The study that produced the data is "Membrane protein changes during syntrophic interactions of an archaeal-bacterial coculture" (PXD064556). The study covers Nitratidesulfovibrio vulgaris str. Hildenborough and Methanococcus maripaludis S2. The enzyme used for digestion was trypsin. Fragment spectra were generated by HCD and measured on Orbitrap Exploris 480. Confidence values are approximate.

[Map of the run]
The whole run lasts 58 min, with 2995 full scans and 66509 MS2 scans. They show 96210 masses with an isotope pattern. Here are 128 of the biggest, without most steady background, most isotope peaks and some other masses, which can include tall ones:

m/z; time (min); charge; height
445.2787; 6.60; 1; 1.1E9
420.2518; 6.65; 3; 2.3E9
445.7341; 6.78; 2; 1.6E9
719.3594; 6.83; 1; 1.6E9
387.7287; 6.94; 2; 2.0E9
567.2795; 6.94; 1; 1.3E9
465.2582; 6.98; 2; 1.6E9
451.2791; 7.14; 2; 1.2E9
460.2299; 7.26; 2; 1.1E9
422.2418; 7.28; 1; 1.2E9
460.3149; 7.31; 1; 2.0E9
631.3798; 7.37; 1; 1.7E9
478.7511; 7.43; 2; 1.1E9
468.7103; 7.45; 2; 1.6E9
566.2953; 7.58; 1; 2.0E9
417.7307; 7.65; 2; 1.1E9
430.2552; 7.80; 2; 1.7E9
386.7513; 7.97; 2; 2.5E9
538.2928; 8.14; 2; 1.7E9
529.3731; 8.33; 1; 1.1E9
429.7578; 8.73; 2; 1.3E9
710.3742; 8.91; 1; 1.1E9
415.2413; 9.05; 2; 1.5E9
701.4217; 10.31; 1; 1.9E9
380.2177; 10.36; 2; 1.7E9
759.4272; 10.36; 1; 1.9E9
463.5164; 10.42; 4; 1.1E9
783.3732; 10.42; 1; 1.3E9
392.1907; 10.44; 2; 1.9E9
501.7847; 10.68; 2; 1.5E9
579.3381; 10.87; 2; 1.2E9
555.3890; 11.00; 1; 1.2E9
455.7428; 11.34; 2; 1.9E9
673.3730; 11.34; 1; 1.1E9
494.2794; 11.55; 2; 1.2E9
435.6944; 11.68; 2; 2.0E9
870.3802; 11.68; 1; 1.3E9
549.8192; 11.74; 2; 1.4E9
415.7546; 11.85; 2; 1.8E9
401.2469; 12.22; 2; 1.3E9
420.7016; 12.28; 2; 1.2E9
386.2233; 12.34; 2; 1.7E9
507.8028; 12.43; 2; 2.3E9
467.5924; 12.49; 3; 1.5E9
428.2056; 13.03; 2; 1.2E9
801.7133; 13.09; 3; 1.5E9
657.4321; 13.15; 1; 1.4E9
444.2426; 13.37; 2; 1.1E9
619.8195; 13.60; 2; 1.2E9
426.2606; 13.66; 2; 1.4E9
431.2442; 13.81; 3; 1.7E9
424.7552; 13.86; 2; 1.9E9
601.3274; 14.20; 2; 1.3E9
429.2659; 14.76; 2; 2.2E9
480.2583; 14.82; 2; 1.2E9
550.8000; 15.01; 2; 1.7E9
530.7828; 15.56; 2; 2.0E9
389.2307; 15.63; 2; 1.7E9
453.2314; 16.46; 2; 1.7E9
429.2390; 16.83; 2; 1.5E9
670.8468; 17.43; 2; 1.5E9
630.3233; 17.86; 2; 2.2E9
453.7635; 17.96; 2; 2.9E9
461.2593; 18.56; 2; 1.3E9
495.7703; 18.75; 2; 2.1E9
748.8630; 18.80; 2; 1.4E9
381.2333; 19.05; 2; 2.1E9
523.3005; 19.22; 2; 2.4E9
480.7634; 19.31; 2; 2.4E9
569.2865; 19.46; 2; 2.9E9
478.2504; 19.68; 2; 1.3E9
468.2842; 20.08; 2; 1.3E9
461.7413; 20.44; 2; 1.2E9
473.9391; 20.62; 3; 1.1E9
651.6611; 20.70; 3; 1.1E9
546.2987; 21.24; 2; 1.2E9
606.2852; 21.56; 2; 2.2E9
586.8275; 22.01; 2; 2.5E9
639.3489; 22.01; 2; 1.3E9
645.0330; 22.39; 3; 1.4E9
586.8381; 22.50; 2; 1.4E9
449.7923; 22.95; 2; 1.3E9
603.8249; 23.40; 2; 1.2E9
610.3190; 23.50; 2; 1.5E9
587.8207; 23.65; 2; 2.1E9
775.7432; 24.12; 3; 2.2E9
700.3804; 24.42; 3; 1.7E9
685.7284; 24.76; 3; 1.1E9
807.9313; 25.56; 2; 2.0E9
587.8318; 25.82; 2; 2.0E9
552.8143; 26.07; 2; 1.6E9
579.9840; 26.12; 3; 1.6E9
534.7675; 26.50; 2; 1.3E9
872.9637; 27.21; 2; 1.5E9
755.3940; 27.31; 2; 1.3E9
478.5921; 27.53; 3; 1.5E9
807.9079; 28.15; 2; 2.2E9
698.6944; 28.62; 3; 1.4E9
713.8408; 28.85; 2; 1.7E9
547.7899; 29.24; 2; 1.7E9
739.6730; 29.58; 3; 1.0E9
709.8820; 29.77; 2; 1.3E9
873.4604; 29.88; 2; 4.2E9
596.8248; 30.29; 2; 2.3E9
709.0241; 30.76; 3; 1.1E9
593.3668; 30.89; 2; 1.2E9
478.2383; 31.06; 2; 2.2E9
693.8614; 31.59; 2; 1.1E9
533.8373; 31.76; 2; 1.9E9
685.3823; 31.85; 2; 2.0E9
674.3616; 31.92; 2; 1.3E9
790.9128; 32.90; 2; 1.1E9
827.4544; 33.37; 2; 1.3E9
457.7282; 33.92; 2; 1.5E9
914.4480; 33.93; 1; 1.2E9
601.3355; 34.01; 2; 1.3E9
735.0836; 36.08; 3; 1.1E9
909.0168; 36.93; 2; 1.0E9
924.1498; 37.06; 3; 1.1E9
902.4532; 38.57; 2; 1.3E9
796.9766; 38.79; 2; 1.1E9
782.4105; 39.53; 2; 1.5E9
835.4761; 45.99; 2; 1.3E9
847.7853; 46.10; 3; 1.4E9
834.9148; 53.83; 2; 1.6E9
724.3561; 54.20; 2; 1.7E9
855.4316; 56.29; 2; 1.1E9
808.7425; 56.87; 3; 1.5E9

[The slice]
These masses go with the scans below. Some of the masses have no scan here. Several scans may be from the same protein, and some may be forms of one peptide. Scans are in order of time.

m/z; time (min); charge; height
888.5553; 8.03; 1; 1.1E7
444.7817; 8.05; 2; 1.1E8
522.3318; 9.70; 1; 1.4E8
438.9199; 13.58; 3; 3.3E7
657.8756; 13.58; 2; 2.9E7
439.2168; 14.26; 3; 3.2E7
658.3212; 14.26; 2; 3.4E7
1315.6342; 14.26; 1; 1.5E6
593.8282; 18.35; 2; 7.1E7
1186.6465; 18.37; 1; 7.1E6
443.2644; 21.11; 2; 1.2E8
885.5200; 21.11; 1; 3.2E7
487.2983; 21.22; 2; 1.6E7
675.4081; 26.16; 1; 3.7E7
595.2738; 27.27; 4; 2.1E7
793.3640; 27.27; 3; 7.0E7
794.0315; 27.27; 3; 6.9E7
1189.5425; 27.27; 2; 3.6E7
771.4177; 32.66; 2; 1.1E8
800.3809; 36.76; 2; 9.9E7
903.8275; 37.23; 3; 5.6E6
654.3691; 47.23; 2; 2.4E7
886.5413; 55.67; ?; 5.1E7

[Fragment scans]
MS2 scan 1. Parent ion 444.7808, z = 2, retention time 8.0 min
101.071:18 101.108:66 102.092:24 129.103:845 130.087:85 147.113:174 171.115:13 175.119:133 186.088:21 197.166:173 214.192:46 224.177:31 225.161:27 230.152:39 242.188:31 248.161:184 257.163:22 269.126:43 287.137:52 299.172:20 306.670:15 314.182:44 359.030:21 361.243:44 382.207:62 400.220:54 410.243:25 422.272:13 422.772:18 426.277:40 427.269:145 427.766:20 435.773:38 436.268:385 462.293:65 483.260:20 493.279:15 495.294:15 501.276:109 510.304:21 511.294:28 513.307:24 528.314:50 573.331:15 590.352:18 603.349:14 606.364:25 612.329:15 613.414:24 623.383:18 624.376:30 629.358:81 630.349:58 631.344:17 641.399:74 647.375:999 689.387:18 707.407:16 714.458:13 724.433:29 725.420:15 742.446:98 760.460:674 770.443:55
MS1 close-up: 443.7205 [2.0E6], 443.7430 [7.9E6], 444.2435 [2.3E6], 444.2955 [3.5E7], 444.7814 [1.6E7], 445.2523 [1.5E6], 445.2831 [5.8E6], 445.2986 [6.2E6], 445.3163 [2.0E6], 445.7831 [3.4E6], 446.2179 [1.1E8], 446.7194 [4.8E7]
Annotation: y1 = 147.113; y2 = 248.161; y3 = 361.243; y4 = 462.293; y5 = 590.352; y6 = 647.375; y7 = 760.460; b2 = 242.188; b4 = 427.269; b5 = 528.314; b6 = 641.399; b7 = 742.446; y1-18 = 129.103; y1-17 = 130.087; y2-18 = 230.152; y5-17 = 573.331; y6-18 = 629.358; y6-17 = 630.349; b2-18 = 224.177; b2-17 = 225.161; b4-17 = 410.243; b5-18 = 510.304; b5-17 = 511.294; b6-18 = 623.383; b6-17 = 624.376; b7-18 = 724.433; b7-17 = 725.420; a1 = 101.108; a2 = 214.192; a7 = 714.458; precursor-18(2+) = 435.773; precursor-17(2+) = 436.268; IG internal = 171.115; GQ internal = 186.088; GQT-18 internal = 269.126; GQT internal = 287.137; IGQ internal = 299.172; IGQT internal = 400.220; imm Q = 101.071
Interpretation: KIGQTLTK
Certainty: high, 99%
Source protein: Chaperone protein HtpG (htpG, Q728G0, Nitratidesulfovibrio vulgaris)

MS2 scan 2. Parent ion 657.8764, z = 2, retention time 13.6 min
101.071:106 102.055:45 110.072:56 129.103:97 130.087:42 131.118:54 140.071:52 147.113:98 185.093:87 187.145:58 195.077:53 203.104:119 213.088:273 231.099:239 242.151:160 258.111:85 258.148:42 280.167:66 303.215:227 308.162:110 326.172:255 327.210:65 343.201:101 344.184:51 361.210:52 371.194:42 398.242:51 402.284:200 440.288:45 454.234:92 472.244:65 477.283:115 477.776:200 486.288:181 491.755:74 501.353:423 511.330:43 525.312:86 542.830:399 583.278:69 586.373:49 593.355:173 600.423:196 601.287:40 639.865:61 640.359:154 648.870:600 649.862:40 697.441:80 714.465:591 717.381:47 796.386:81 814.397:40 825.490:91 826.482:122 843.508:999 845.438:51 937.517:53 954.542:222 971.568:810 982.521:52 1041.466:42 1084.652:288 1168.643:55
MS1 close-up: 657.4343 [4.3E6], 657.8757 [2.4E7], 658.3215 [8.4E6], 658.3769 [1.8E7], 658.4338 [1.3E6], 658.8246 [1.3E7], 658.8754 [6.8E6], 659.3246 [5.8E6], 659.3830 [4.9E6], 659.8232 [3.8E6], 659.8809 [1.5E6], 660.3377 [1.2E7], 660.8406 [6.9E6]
Annotation: y1 = 147.113; y2 = 303.215; y3 = 402.284; y4 = 501.353; y5 = 600.423; y6 = 714.465; y7 = 843.508; y8 = 971.568; y8(2+) = 486.288; y9 = 1084.652; y9(2+) = 542.830; y10(2+) = 593.355; b2 = 231.099; b3 = 344.184; b4 = 472.244; b5 = 601.287; b7 = 814.397; b10 = 1168.643; y1-18 = 129.103; y1-17 = 130.087; y6-17 = 697.441; y7-17 = 826.482; y8-17 = 954.542; y8-18(2+) = 477.283; y8-17(2+) = 477.776; b2-18 = 213.088; b3-18 = 326.172; b4-18 = 454.234; b5-18 = 583.278; b7-18 = 796.386; a1 = 102.055; a2 = 203.104; precursor-18(2+) = 648.870; LQ internal = 242.151; QE internal = 258.111; TLQ internal = 343.201; LQE internal = 371.194; imm Q = 101.071
Interpretation: ETLQENVVVRK
Certainty: high, 99%
Source protein: Chaperone protein HtpG (htpG, Q728G0, Nitratidesulfovibrio vulgaris)

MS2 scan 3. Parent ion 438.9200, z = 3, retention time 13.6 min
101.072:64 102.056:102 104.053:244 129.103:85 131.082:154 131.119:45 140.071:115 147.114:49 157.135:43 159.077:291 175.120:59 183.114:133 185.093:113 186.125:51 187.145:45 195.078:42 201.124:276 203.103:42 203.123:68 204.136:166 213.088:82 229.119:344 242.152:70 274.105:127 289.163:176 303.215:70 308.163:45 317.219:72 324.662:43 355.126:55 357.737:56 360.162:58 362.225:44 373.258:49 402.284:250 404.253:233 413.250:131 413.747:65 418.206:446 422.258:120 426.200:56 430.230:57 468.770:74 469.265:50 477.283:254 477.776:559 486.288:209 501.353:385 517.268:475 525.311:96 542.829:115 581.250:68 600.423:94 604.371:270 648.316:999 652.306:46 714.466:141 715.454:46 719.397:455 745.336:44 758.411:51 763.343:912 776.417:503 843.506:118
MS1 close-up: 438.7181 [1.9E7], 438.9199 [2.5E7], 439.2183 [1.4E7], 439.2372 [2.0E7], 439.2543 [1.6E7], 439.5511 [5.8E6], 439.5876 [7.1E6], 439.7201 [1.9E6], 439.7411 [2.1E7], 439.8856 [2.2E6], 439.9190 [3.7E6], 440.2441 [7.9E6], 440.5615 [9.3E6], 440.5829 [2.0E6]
Same neutral mass as scan 2, in a different charge state and at about the same time. Recurring here: that scan's y2, y3, y4, y5, y6, y7, y8(2+) and y9(2+).
Annotation: y1 = 147.114; y2 = 303.215; y3 = 402.284; y4 = 501.353; y5 = 600.423; y6 = 714.466; y6(2+) = 357.737; y7 = 843.506; y7(2+) = 422.258; y8(2+) = 486.288; y9(2+) = 542.829; y9(3+) = 362.225; y1-18 = 129.103; y7-18(2+) = 413.250; y7-17(2+) = 413.747; y8-18(2+) = 477.283; y8-17(2+) = 477.776; b2-18 = 213.088; a1 = 102.056; a2 = 203.103; imm Q = 101.072
Interpretation: ETLQENVVVRK
Certainty: high, 99%
Source protein: Chaperone protein HtpG (htpG, Q728G0, Nitratidesulfovibrio vulgaris)
Likely also present: TGDSISIGK (2+, m/z 439.24): b2 = 159.077; y2 = 204.136; b3 = 274.105; y3 = 317.219; y4 = 404.253; y6 = 604.371; y7 = 719.397; y8 = 776.417

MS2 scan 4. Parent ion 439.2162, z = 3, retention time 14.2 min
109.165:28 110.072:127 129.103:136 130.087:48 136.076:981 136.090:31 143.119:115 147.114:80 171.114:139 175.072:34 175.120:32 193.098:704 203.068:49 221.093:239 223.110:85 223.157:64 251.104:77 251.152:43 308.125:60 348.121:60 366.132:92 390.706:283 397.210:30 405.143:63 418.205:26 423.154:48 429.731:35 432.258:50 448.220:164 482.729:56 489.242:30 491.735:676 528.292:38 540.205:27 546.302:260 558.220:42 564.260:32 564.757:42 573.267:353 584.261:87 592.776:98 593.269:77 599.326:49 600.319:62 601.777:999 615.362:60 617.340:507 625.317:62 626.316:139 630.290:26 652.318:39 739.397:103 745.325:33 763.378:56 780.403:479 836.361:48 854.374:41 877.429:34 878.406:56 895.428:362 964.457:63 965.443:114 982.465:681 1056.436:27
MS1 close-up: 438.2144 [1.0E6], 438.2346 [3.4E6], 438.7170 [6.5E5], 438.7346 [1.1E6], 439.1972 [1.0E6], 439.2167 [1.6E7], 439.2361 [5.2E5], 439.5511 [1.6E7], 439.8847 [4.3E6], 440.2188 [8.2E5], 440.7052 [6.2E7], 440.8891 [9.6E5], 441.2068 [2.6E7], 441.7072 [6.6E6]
Annotation: y1 = 147.114; y3 = 432.258; y4 = 546.302; y5 = 617.340; y6 = 780.403; y6(2+) = 390.706; y7 = 895.428; y7(2+) = 448.220; y8 = 982.465; y8(2+) = 491.735; y9(2+) = 573.267; y10(2+) = 601.777; b2 = 171.114; y1-18 = 129.103; y1-17 = 130.087; y4-18 = 528.292; y5-18 = 599.326; y5-17 = 600.319; y6-17 = 763.378; y7-17 = 878.406; y8-18 = 964.457; y8-17 = 965.443; y8-18(2+) = 482.729; y9-18(2+) = 564.260; y9-17(2+) = 564.757; y10-18(2+) = 592.776; y10-17(2+) = 593.269; a2 = 143.119; SD-28 internal = 175.072; GY-28 internal = 193.098; SD internal = 203.068; GY internal = 221.093; YS-28 internal = 223.110; YS internal = 251.104; GYS internal = 308.125; YSD-18 internal = 348.121; YSD internal = 366.132; GYSD internal = 423.154; imm Y = 136.076
Interpretation: LGYSDYANREK
Certainty: high, 99%
Source protein: Chaperone protein HtpG (htpG, Q728G0, Nitratidesulfovibrio vulgaris)

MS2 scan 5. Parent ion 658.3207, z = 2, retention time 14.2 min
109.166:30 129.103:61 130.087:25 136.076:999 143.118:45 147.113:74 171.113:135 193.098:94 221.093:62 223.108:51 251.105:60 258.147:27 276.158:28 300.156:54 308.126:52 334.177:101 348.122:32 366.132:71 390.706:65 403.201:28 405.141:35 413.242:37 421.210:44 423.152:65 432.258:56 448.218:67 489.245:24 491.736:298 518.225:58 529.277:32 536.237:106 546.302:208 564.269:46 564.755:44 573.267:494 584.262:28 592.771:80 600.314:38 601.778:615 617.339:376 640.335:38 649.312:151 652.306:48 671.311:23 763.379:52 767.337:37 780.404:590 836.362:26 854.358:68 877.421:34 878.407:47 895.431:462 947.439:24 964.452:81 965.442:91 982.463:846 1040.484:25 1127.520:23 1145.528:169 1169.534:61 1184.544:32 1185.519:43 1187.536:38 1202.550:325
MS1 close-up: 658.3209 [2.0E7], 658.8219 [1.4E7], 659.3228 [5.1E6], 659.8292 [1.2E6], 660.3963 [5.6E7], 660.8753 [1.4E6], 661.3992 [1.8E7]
Same neutral mass as scan 4, at another charge and at about the same time. The peaks in common include that scan's y6, y6(2+), y7, y7(2+), y8, y8(2+), y9(2+) and y10(2+).
Annotation: y1 = 147.113; y2 = 276.158; y3 = 432.258; y4 = 546.302; y5 = 617.339; y6 = 780.404; y6(2+) = 390.706; y7 = 895.431; y7(2+) = 448.218; y8 = 982.463; y8(2+) = 491.736; y9 = 1145.528; y9(2+) = 573.267; y10 = 1202.550; y10(2+) = 601.778; b2 = 171.113; b3 = 334.177; b4 = 421.210; b5 = 536.237; b9 = 1040.484; b10 = 1169.534; y1-18 = 129.103; y1-17 = 130.087; y2-18 = 258.147; y4-17 = 529.277; y5-17 = 600.314; y6-17 = 763.379; y7-18 = 877.421; y7-17 = 878.407; y8-18 = 964.452; y8-17 = 965.442; y9-18 = 1127.520; y9-17(2+) = 564.755; y10-18 = 1184.544; y10-17 = 1185.519; y10-18(2+) = 592.771; b4-18 = 403.201; b5-18 = 518.225; a2 = 143.118; precursor-18(2+) = 649.312; GY-28 internal = 193.098; GY internal = 221.093; YS-28 internal = 223.108; YS internal = 251.105; GYS internal = 308.126; YSD-18 internal = 348.122; YSD internal = 366.132; GYSD internal = 423.152; imm Y = 136.076
Interpretation: LGYSDYANREK
Certainty: high, 99%
Source protein: Chaperone protein HtpG (htpG, Q728G0, Nitratidesulfovibrio vulgaris)

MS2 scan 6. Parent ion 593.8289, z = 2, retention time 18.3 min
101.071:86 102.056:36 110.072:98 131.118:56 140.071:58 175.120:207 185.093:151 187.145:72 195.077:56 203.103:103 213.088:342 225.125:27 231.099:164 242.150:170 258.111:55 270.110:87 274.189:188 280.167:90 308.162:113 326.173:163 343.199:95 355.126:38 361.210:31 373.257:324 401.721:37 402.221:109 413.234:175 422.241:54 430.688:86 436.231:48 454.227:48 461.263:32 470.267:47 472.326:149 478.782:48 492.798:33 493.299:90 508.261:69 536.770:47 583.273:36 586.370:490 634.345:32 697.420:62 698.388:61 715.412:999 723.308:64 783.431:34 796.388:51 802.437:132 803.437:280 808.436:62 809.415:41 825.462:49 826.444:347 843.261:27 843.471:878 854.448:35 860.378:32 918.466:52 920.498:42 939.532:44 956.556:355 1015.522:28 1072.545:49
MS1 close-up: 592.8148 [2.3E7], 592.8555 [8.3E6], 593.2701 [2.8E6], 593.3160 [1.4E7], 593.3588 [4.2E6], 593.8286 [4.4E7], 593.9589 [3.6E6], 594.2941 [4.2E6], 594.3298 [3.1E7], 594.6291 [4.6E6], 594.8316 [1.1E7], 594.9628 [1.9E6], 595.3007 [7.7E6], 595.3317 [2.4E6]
Relative to scan 3, the neutral mass is about 128.09 Da lighter. Shifted by that mass: that scan's y2 to 175.120 (y1 here), y3 to 274.189 (y2 here), y4 to 373.257 (y3 here), y5 to 472.326 (y4 here), y6 to 586.370 (y5 here).
Annotation: y1 = 175.120; y2 = 274.189; y3 = 373.257; y4 = 472.326; y5 = 586.370; y6 = 715.412; y7 = 843.471; y7(2+) = 422.241; y8 = 956.556; y8(2+) = 478.782; b2 = 231.099; y6-17 = 698.388; y7-18 = 825.462; y7-17 = 826.444; y7-18(2+) = 413.234; y8-17 = 939.532; y8-17(2+) = 470.267; b2-18 = 213.088; b3-18 = 326.173; b4-18 = 454.227; b5-18 = 583.273; b7-18 = 796.388; a1 = 102.056; a2 = 203.103; LQ internal = 242.150; QE internal = 258.111; TLQ internal = 343.199; imm Q = 101.071
Interpretation: ETLQENVVVR
Certainty: high, 99%
Source protein: Chaperone protein HtpG (htpG, Q728G0, Nitratidesulfovibrio vulgaris)

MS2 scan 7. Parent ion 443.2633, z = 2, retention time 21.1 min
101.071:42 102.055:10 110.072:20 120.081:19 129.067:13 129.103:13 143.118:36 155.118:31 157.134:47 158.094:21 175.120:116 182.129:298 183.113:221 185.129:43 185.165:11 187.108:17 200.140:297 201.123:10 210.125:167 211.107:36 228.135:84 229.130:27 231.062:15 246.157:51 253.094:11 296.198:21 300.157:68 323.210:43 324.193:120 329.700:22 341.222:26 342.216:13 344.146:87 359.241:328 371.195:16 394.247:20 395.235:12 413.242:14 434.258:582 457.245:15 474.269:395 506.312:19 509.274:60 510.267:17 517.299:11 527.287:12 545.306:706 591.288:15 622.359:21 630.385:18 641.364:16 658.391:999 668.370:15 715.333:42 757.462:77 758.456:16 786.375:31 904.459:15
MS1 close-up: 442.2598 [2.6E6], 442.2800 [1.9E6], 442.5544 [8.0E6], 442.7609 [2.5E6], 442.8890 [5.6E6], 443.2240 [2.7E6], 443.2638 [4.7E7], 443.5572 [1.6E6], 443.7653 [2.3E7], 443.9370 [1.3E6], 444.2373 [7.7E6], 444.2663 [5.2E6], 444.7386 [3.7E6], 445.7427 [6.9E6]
Annotation: y1 = 175.120; y2 = 246.157; y3 = 359.241; y4 = 474.269; y5 = 545.306; y6 = 658.391; y6(2+) = 329.700; y7 = 757.462; b2 = 228.135; b3 = 341.222; b5 = 527.287; y1-17 = 158.094; y2-17 = 229.130; y3-17 = 342.216; y4-17 = 457.245; y6-17 = 641.364; b2-18 = 210.125; b2-17 = 211.107; b3-18 = 323.210; b3-17 = 324.193; b4-18 = 394.247; b4-17 = 395.235; b5-18 = 509.274; b6-18 = 622.359; a1 = 101.071; a2 = 200.140; precursor-18(2+) = 434.258; LA-28 internal = 157.134; LA internal = 185.129; LAD internal = 300.157; ADLA internal = 371.195; LADL internal = 413.242
Interpretation: QVLADLAR
Certainty: high, 99%
Source protein: Chaperone protein HtpG (htpG, Q728G0, Nitratidesulfovibrio vulgaris)

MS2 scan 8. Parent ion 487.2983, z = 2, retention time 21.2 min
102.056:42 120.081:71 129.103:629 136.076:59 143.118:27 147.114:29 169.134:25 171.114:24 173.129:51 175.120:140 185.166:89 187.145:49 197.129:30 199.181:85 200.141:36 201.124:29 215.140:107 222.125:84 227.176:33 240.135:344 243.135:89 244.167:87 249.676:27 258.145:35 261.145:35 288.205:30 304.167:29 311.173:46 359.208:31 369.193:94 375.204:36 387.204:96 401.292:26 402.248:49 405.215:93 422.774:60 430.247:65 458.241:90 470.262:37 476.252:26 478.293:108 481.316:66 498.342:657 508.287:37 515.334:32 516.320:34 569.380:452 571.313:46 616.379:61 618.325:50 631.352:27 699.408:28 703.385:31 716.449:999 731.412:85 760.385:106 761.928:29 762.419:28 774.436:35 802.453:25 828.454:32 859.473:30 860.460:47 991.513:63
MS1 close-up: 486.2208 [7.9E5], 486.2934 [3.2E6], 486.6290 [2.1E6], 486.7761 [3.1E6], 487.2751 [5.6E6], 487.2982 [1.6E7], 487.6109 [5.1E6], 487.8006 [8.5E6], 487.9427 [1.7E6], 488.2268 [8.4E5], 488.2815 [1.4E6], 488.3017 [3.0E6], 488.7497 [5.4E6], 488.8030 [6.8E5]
Annotation: y1 = 175.120; y2 = 288.205; y3 = 401.292; y4 = 498.342; y4(2+) = 249.676; y5 = 569.380; y6 = 716.449; y7(2+) = 422.774; b2 = 258.145; b3 = 405.215; b4 = 476.252; y4-17 = 481.316; b2-18 = 240.135; b3-18 = 387.204; b4-18 = 458.241; a1 = 102.056; precursor-18(2+) = 478.293; imm F = 120.081
Interpretation: EKFAPLLR
Certainty: high, 99%
Source protein: Chaperone protein HtpG (htpG, Q728G0, Nitratidesulfovibrio vulgaris)
Likely also present: LLEIYEKTPEPK (3+, m/z 487.27): y1 = 147.114; b2 = 227.176; y2 = 244.167; y4 = 470.262; y5 = 571.313; y6 = 699.408; y7 = 828.454; y8 = 991.513

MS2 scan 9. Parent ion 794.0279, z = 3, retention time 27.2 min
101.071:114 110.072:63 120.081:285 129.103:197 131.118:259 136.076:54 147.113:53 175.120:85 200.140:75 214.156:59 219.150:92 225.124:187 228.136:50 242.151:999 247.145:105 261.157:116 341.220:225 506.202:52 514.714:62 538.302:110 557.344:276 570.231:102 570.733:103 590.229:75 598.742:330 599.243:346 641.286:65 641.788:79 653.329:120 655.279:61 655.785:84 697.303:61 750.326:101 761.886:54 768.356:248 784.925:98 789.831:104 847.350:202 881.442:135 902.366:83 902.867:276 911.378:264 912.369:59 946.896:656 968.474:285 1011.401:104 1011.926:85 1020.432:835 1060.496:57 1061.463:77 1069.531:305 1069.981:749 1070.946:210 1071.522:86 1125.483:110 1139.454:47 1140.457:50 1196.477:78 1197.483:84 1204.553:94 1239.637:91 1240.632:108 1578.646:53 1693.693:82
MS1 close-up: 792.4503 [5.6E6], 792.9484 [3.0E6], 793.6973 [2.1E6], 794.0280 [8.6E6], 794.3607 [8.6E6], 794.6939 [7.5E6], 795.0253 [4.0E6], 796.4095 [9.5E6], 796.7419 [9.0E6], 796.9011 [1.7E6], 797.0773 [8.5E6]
Annotation: y1 = 175.120; y4 = 538.302; y5 = 653.329; y6 = 768.356; y7 = 881.442; y8 = 968.474; y9 = 1069.531; y11 = 1239.637; b9 = 1011.401; b9(2+) = 506.202; b10 = 1139.454; b10(2+) = 570.231; b11 = 1196.477; b11(2+) = 598.742; b12(2+) = 655.279; b11-17(2+) = 590.229; b13-17(2+) = 697.303; imm Q = 101.071; imm H = 110.072; imm F = 120.081; imm Y = 136.076; b10(2+) 13C = 570.733; b11(2+) 13C = 599.243; b12(2+) 13C = 655.785; b10 13C = 1140.457; b11 13C = 1197.483; y11 13C = 1240.632
Interpretation: FNSSHHDDAQGLTSLDDYISR selected as M+2
Certainty: high, 98%
Source protein: Chaperone protein HtpG (htpG, Q728G0, Nitratidesulfovibrio vulgaris)

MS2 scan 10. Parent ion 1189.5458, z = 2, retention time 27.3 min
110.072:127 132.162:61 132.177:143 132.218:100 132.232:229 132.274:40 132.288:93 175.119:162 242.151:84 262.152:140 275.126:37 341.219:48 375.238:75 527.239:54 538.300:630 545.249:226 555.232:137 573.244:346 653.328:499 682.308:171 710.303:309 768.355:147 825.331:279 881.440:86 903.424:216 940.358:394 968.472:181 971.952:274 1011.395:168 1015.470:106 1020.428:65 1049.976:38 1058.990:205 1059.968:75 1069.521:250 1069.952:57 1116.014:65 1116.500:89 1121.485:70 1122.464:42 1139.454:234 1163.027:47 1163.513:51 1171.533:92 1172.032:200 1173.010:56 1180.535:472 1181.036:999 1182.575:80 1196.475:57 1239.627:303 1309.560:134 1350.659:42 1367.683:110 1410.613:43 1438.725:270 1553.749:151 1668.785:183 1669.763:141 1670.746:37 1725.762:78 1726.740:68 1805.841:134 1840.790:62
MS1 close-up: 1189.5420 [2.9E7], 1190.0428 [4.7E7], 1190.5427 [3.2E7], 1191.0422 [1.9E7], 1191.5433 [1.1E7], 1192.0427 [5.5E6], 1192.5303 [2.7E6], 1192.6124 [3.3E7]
Annotation: y1 = 175.119; y2 = 262.152; y3 = 375.238; y4 = 538.300; y5 = 653.328; y6 = 768.355; y7 = 881.440; y8 = 968.472; y9 = 1069.521; y11 = 1239.627; y12 = 1367.683; y13 = 1438.725; y14 = 1553.749; y15 = 1668.785; y16 = 1805.841; y16(2+) = 903.424; y17(2+) = 971.952; y18(2+) = 1015.470; y19(2+) = 1058.990; y20(2+) = 1116.014; b5 = 573.244; b6 = 710.303; b7 = 825.331; b8 = 940.358; b9 = 1011.395; b10 = 1139.454; b11 = 1196.475; b12 = 1309.560; b13 = 1410.613; b16 = 1725.762; b17 = 1840.790; y12-17 = 1350.659; b5-18 = 555.232; a5 = 545.249; a6 = 682.308; precursor-18(2+) = 1180.535; precursor-17(2+) = 1181.036; HH internal = 275.126; imm H = 110.072
Interpretation: FNSSHHDDAQGLTSLDDYISR
Certainty: high, 99%
Source protein: Chaperone protein HtpG (htpG, Q728G0, Nitratidesulfovibrio vulgaris)

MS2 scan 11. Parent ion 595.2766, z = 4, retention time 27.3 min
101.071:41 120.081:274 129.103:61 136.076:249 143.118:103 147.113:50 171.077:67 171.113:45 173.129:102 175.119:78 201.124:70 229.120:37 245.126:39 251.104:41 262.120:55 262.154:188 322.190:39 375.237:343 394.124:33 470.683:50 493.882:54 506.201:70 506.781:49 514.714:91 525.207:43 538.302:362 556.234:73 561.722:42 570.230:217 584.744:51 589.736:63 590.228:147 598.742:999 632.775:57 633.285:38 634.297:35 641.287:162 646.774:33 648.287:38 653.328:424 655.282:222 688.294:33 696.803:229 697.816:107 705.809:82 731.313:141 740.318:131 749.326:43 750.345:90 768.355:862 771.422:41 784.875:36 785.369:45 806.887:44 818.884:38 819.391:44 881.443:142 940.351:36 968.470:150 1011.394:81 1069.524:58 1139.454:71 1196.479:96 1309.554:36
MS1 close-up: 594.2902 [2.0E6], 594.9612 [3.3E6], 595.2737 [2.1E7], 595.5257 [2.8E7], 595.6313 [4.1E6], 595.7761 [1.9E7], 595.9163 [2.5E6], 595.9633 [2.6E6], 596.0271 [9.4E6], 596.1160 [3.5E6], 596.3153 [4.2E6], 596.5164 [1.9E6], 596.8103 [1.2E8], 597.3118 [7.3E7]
The same neutral mass as scan 10, at another charge and at about the same time. Recurring here: scan 10's y2, y3, y4, y5, y6, y7, y8 and y9.
Annotation: y1 = 175.119; y2 = 262.154; y3 = 375.237; y4 = 538.302; y5 = 653.328; y6 = 768.355; y7 = 881.443; y8 = 968.470; y9 = 1069.524; b2 = 262.120; b8 = 940.351; b8(2+) = 470.683; b9 = 1011.394; b9(2+) = 506.201; b10 = 1139.454; b10(2+) = 570.230; b11 = 1196.479; b11(2+) = 598.742; b12 = 1309.554; b12(2+) = 655.282; b13(2+) = 705.809; b14(2+) = 749.326; y2-17 = 245.126; y6-18 = 750.345; b10-17(2+) = 561.722; b11-18(2+) = 589.736; b11-17(2+) = 590.228; b12-17(2+) = 646.774; b13-18(2+) = 696.803; b14-18(2+) = 740.318; GL-28 internal = 143.118; GL internal = 171.113; SL-28 internal = 173.129; SL internal = 201.124; LD internal = 229.120; DDY internal = 394.124; imm Q = 101.071; imm F = 120.081; imm Y = 136.076
Interpretation: FNSSHHDDAQGLTSLDDYISR
Certainty: high, 99%
Source protein: Chaperone protein HtpG (htpG, Q728G0, Nitratidesulfovibrio vulgaris)

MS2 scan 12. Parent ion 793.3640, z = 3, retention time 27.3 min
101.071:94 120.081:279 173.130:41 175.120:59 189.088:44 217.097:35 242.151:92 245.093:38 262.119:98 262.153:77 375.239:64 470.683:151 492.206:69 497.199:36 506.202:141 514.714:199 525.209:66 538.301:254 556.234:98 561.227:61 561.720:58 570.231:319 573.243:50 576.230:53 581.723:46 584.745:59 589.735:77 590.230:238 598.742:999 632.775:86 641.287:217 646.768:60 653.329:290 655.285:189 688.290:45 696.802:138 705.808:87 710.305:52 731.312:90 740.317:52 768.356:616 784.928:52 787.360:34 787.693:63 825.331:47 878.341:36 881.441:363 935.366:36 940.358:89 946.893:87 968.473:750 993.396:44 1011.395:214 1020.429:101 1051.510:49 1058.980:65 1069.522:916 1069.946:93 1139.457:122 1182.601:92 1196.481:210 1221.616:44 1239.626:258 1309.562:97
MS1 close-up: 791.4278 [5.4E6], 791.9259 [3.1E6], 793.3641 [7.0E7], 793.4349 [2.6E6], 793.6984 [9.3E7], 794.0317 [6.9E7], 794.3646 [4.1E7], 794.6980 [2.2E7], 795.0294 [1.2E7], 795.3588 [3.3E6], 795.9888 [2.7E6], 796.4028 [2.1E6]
The same neutral mass as scan 10, in a different charge state and at about the same time. The peaks in common include that scan's y3, y4, y5, y6, y7, y8, y9 and y11.
Annotation: y1 = 175.120; y2 = 262.153; y3 = 375.239; y4 = 538.301; y5 = 653.329; y6 = 768.356; y7 = 881.441; y8 = 968.473; y9 = 1069.522; y10 = 1182.601; y11 = 1239.626; b2 = 262.119; b5 = 573.243; b6 = 710.305; b7 = 825.331; b8 = 940.358; b8(2+) = 470.683; b9 = 1011.395; b9(2+) = 506.202; b10 = 1139.457; b10(2+) = 570.231; b11 = 1196.481; b11(2+) = 598.742; b12 = 1309.562; b12(2+) = 655.285; b13(2+) = 705.808; y9-18 = 1051.510; y11-18 = 1221.616; b2-17 = 245.093; b9-18(2+) = 497.199; b10-18(2+) = 561.227; b10-17(2+) = 561.720; b11-18(2+) = 589.735; b11-17(2+) = 590.230; b12-17(2+) = 646.768; b13-18(2+) = 696.802; b14-18(2+) = 740.317; precursor-18(3+) = 787.360; precursor-17(3+) = 787.693; TS internal = 189.088; imm Q = 101.071; imm F = 120.081
Interpretation: FNSSHHDDAQGLTSLDDYISR
Certainty: high, 99%
Source protein: Chaperone protein HtpG (htpG, Q728G0, Nitratidesulfovibrio vulgaris)

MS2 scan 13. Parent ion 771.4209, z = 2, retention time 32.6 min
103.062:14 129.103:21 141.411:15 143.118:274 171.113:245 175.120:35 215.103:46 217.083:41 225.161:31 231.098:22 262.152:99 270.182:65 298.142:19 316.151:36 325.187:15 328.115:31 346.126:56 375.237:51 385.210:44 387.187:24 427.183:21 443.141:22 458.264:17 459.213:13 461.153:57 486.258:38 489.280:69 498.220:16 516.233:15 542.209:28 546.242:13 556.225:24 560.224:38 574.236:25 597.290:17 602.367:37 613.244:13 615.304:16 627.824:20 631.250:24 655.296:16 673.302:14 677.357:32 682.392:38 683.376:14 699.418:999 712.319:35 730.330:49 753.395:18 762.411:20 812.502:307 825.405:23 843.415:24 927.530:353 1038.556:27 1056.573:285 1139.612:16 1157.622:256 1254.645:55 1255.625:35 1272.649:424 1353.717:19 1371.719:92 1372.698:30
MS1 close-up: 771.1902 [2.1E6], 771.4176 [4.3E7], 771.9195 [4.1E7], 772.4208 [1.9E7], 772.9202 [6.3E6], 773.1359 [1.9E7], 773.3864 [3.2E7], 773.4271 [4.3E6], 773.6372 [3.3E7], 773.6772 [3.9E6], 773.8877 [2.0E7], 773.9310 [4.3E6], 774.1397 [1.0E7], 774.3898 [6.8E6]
Annotation: y1 = 175.120; y2 = 262.152; y3 = 375.237; y4 = 489.280; y5 = 602.367; y6 = 699.418; y7 = 812.502; y8 = 927.530; y9 = 1056.573; y10 = 1157.622; y11 = 1272.649; y12 = 1371.719; b2 = 171.113; b3 = 270.182; b4 = 385.210; b5 = 486.258; b6 = 615.304; b7 = 730.330; b8 = 843.415; y6-17 = 682.392; y9-18 = 1038.556; y10-18 = 1139.612; y11-18 = 1254.645; y11-17 = 1255.625; y11-18(2+) = 627.824; y12-18 = 1353.717; y12-18(2+) = 677.357; b6-18 = 597.290; b7-18 = 712.319; b8-18 = 825.405; a2 = 143.118; a5 = 458.264; precursor-18(2+) = 762.411; VD internal = 215.103; DT internal = 217.083; TE internal = 231.098; VDT-18 internal = 298.142; VDT internal = 316.151; PLN internal = 325.187; DTE-18 internal = 328.115; DTE internal = 346.126; TEDL internal = 459.213; DTED internal = 461.153
Interpretation: GIVDTEDLPLNISR
Certainty: high, 99%
Source protein: Chaperone protein HtpG (htpG, Q728G0, Nitratidesulfovibrio vulgaris)

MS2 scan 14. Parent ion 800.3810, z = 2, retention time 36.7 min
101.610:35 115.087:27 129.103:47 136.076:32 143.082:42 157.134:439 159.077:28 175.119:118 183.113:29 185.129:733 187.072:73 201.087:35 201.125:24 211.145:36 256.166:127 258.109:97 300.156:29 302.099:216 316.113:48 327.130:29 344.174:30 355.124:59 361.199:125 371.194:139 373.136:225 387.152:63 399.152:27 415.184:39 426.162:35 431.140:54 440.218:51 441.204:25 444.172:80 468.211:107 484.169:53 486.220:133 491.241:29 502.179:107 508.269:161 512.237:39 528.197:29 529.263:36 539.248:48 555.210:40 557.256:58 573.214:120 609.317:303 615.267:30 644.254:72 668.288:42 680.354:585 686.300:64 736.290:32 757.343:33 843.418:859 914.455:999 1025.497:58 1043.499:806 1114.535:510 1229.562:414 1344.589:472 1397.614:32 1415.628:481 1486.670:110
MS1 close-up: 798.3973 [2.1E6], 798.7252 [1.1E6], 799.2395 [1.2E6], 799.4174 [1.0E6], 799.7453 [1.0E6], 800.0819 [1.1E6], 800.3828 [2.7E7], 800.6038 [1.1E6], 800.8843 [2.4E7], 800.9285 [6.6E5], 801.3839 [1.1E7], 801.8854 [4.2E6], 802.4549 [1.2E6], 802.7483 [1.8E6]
Annotation: y1 = 175.119; y2 = 361.199; y3 = 508.269; y4 = 609.317; y5 = 680.354; y6 = 843.418; y7 = 914.455; y8 = 1043.499; y9 = 1114.535; y10 = 1229.562; y11 = 1344.589; y12 = 1415.628; y13 = 1486.670; b2 = 185.129; b3 = 256.166; b4 = 371.194; b5 = 486.220; b6 = 557.256; b7 = 686.300; b8 = 757.343; y2-17 = 344.174; y3-17 = 491.241; y12-18 = 1397.614; b5-18 = 468.211; b6-18 = 539.248; b7-18 = 668.288; a2 = 157.134; a6 = 529.263; AA-28 internal = 115.087; AA internal = 143.082; AD-28 internal = 159.077; AD internal = 187.072; AE internal = 201.087; AAD internal = 258.109; ADD internal = 302.099; DAE internal = 316.113; AADD internal = 373.136; DAEA internal = 387.152; DDAE internal = 431.140; imm Y = 136.076
Interpretation: LAADDAEAYATFWR
Certainty: high, 99%
Source protein: Chaperone protein HtpG (htpG, Q728G0, Nitratidesulfovibrio vulgaris)

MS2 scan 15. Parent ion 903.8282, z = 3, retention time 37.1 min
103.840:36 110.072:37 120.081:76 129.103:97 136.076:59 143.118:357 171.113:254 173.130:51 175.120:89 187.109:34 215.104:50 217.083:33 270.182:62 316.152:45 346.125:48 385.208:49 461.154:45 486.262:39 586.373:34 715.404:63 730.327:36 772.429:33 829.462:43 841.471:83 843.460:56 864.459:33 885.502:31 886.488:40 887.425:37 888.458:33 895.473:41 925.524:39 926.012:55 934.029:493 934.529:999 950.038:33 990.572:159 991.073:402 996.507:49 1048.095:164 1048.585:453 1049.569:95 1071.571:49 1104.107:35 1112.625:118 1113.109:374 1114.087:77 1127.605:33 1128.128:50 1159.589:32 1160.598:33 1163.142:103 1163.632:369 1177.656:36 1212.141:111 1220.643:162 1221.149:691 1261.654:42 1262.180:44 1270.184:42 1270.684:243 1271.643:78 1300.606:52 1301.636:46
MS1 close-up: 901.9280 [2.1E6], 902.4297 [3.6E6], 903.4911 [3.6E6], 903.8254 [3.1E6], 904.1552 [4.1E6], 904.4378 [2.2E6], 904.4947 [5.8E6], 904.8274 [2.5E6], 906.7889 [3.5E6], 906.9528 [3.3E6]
Compared with scan 13, the neutral mass is about 1167.64 Da heavier. Shared peaks include scan 13's b2, b3, b4, b5, b7 and y1.
Annotation: y1 = 175.120; y5 = 586.373; y6 = 715.404; y7 = 843.460; y15(2+) = 885.502; y16(2+) = 934.029; y17(2+) = 990.572; y18(2+) = 1048.095; y19(2+) = 1112.625; y20(2+) = 1163.142; y21(2+) = 1220.643; y22(2+) = 1270.184; b2 = 171.113; b3 = 270.182; b4 = 385.208; b5 = 486.262; b7 = 730.327; y16-17(2+) = 925.524; y19-17(2+) = 1104.107; y21-17(2+) = 1212.141; y22-17(2+) = 1261.654; b21-17(2+) = 1160.598; a2 = 143.118; VDT internal = 316.152; DTE internal = 346.125; DTED internal = 461.154; y16(2+) 13C = 934.529
Interpretation: GIVDTEDLPLNISRETLQENVVVR
Certainty: high, 99%
Source protein: Chaperone protein HtpG (htpG, Q728G0, Nitratidesulfovibrio vulgaris)

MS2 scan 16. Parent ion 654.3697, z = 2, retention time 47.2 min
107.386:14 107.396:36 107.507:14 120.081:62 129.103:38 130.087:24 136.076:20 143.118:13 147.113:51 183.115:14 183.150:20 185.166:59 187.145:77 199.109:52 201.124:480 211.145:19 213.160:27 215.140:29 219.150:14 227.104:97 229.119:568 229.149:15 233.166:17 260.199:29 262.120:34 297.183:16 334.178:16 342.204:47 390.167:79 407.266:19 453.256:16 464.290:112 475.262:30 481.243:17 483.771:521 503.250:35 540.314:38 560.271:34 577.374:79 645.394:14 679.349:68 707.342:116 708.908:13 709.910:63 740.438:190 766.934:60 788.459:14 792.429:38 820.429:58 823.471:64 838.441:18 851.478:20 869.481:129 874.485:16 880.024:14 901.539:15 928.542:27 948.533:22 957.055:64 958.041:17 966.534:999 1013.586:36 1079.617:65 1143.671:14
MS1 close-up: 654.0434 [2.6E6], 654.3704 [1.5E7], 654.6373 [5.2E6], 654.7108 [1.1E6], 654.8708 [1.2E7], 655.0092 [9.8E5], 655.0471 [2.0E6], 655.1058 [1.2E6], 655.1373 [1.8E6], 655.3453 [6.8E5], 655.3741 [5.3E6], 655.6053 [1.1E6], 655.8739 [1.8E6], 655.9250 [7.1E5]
Annotation: y1 = 147.113; y2 = 260.199; y3 = 407.266; y4 = 464.290; y5 = 577.374; y6 = 740.438; y7 = 869.481; y8 = 966.534; y8(2+) = 483.771; y9 = 1079.617; y9(2+) = 540.314; b2 = 229.119; b3 = 342.204; y1-18 = 129.103; y1-17 = 130.087; y7-18 = 851.478; y8-17(2+) = 475.262; a2 = 201.124; LP-28 internal = 183.150; PE-28 internal = 199.109; LP internal = 211.145; PE internal = 227.104; YLG internal = 334.178; PEY internal = 390.167; YLGF internal = 481.243; LPEY internal = 503.250; PEYLG internal = 560.271; PEYLGF internal = 707.342; imm F = 120.081; imm Y = 136.076
Interpretation: DLLPEYLGFLK
Certainty: high, 99%
Source protein: Chaperone protein HtpG (htpG, Q728G0, Nitratidesulfovibrio vulgaris)

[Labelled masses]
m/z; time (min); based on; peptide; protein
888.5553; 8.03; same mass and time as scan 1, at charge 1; KIGQTLTK; htpG
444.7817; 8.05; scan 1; KIGQTLTK; htpG
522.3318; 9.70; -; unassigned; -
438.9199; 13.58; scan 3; ETLQENVVVRK; htpG
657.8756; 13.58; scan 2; ETLQENVVVRK; htpG
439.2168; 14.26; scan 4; LGYSDYANREK; htpG
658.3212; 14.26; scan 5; LGYSDYANREK; htpG
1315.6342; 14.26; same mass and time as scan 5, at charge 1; LGYSDYANREK; htpG
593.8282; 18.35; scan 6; ETLQENVVVR; htpG
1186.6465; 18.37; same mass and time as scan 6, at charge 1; ETLQENVVVR; htpG
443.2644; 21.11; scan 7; QVLADLAR; htpG
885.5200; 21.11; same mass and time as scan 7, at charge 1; QVLADLAR; htpG
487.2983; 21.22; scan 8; EKFAPLLR; htpG
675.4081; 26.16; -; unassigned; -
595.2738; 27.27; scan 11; FNSSHHDDAQGLTSLDDYISR; htpG
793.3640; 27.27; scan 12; FNSSHHDDAQGLTSLDDYISR; htpG
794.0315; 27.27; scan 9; FNSSHHDDAQGLTSLDDYISR selected as M+2; htpG
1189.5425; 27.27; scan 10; FNSSHHDDAQGLTSLDDYISR; htpG
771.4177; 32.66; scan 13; GIVDTEDLPLNISR; htpG
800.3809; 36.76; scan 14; LAADDAEAYATFWR; htpG
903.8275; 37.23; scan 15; GIVDTEDLPLNISRETLQENVVVR; htpG
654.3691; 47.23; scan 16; DLLPEYLGFLK; htpG
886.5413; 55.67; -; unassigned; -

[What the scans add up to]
- Scans 1, 2, 3, 4, 5, 6, 7, 8, 9, 10, 11, 12, 13, 14, 15 and 16: 11 peptides of Chaperone protein HtpG (htpG, Q728G0, Nitratidesulfovibrio vulgaris). These scans cover residues 306-370 and 378-415 of its 637 residues.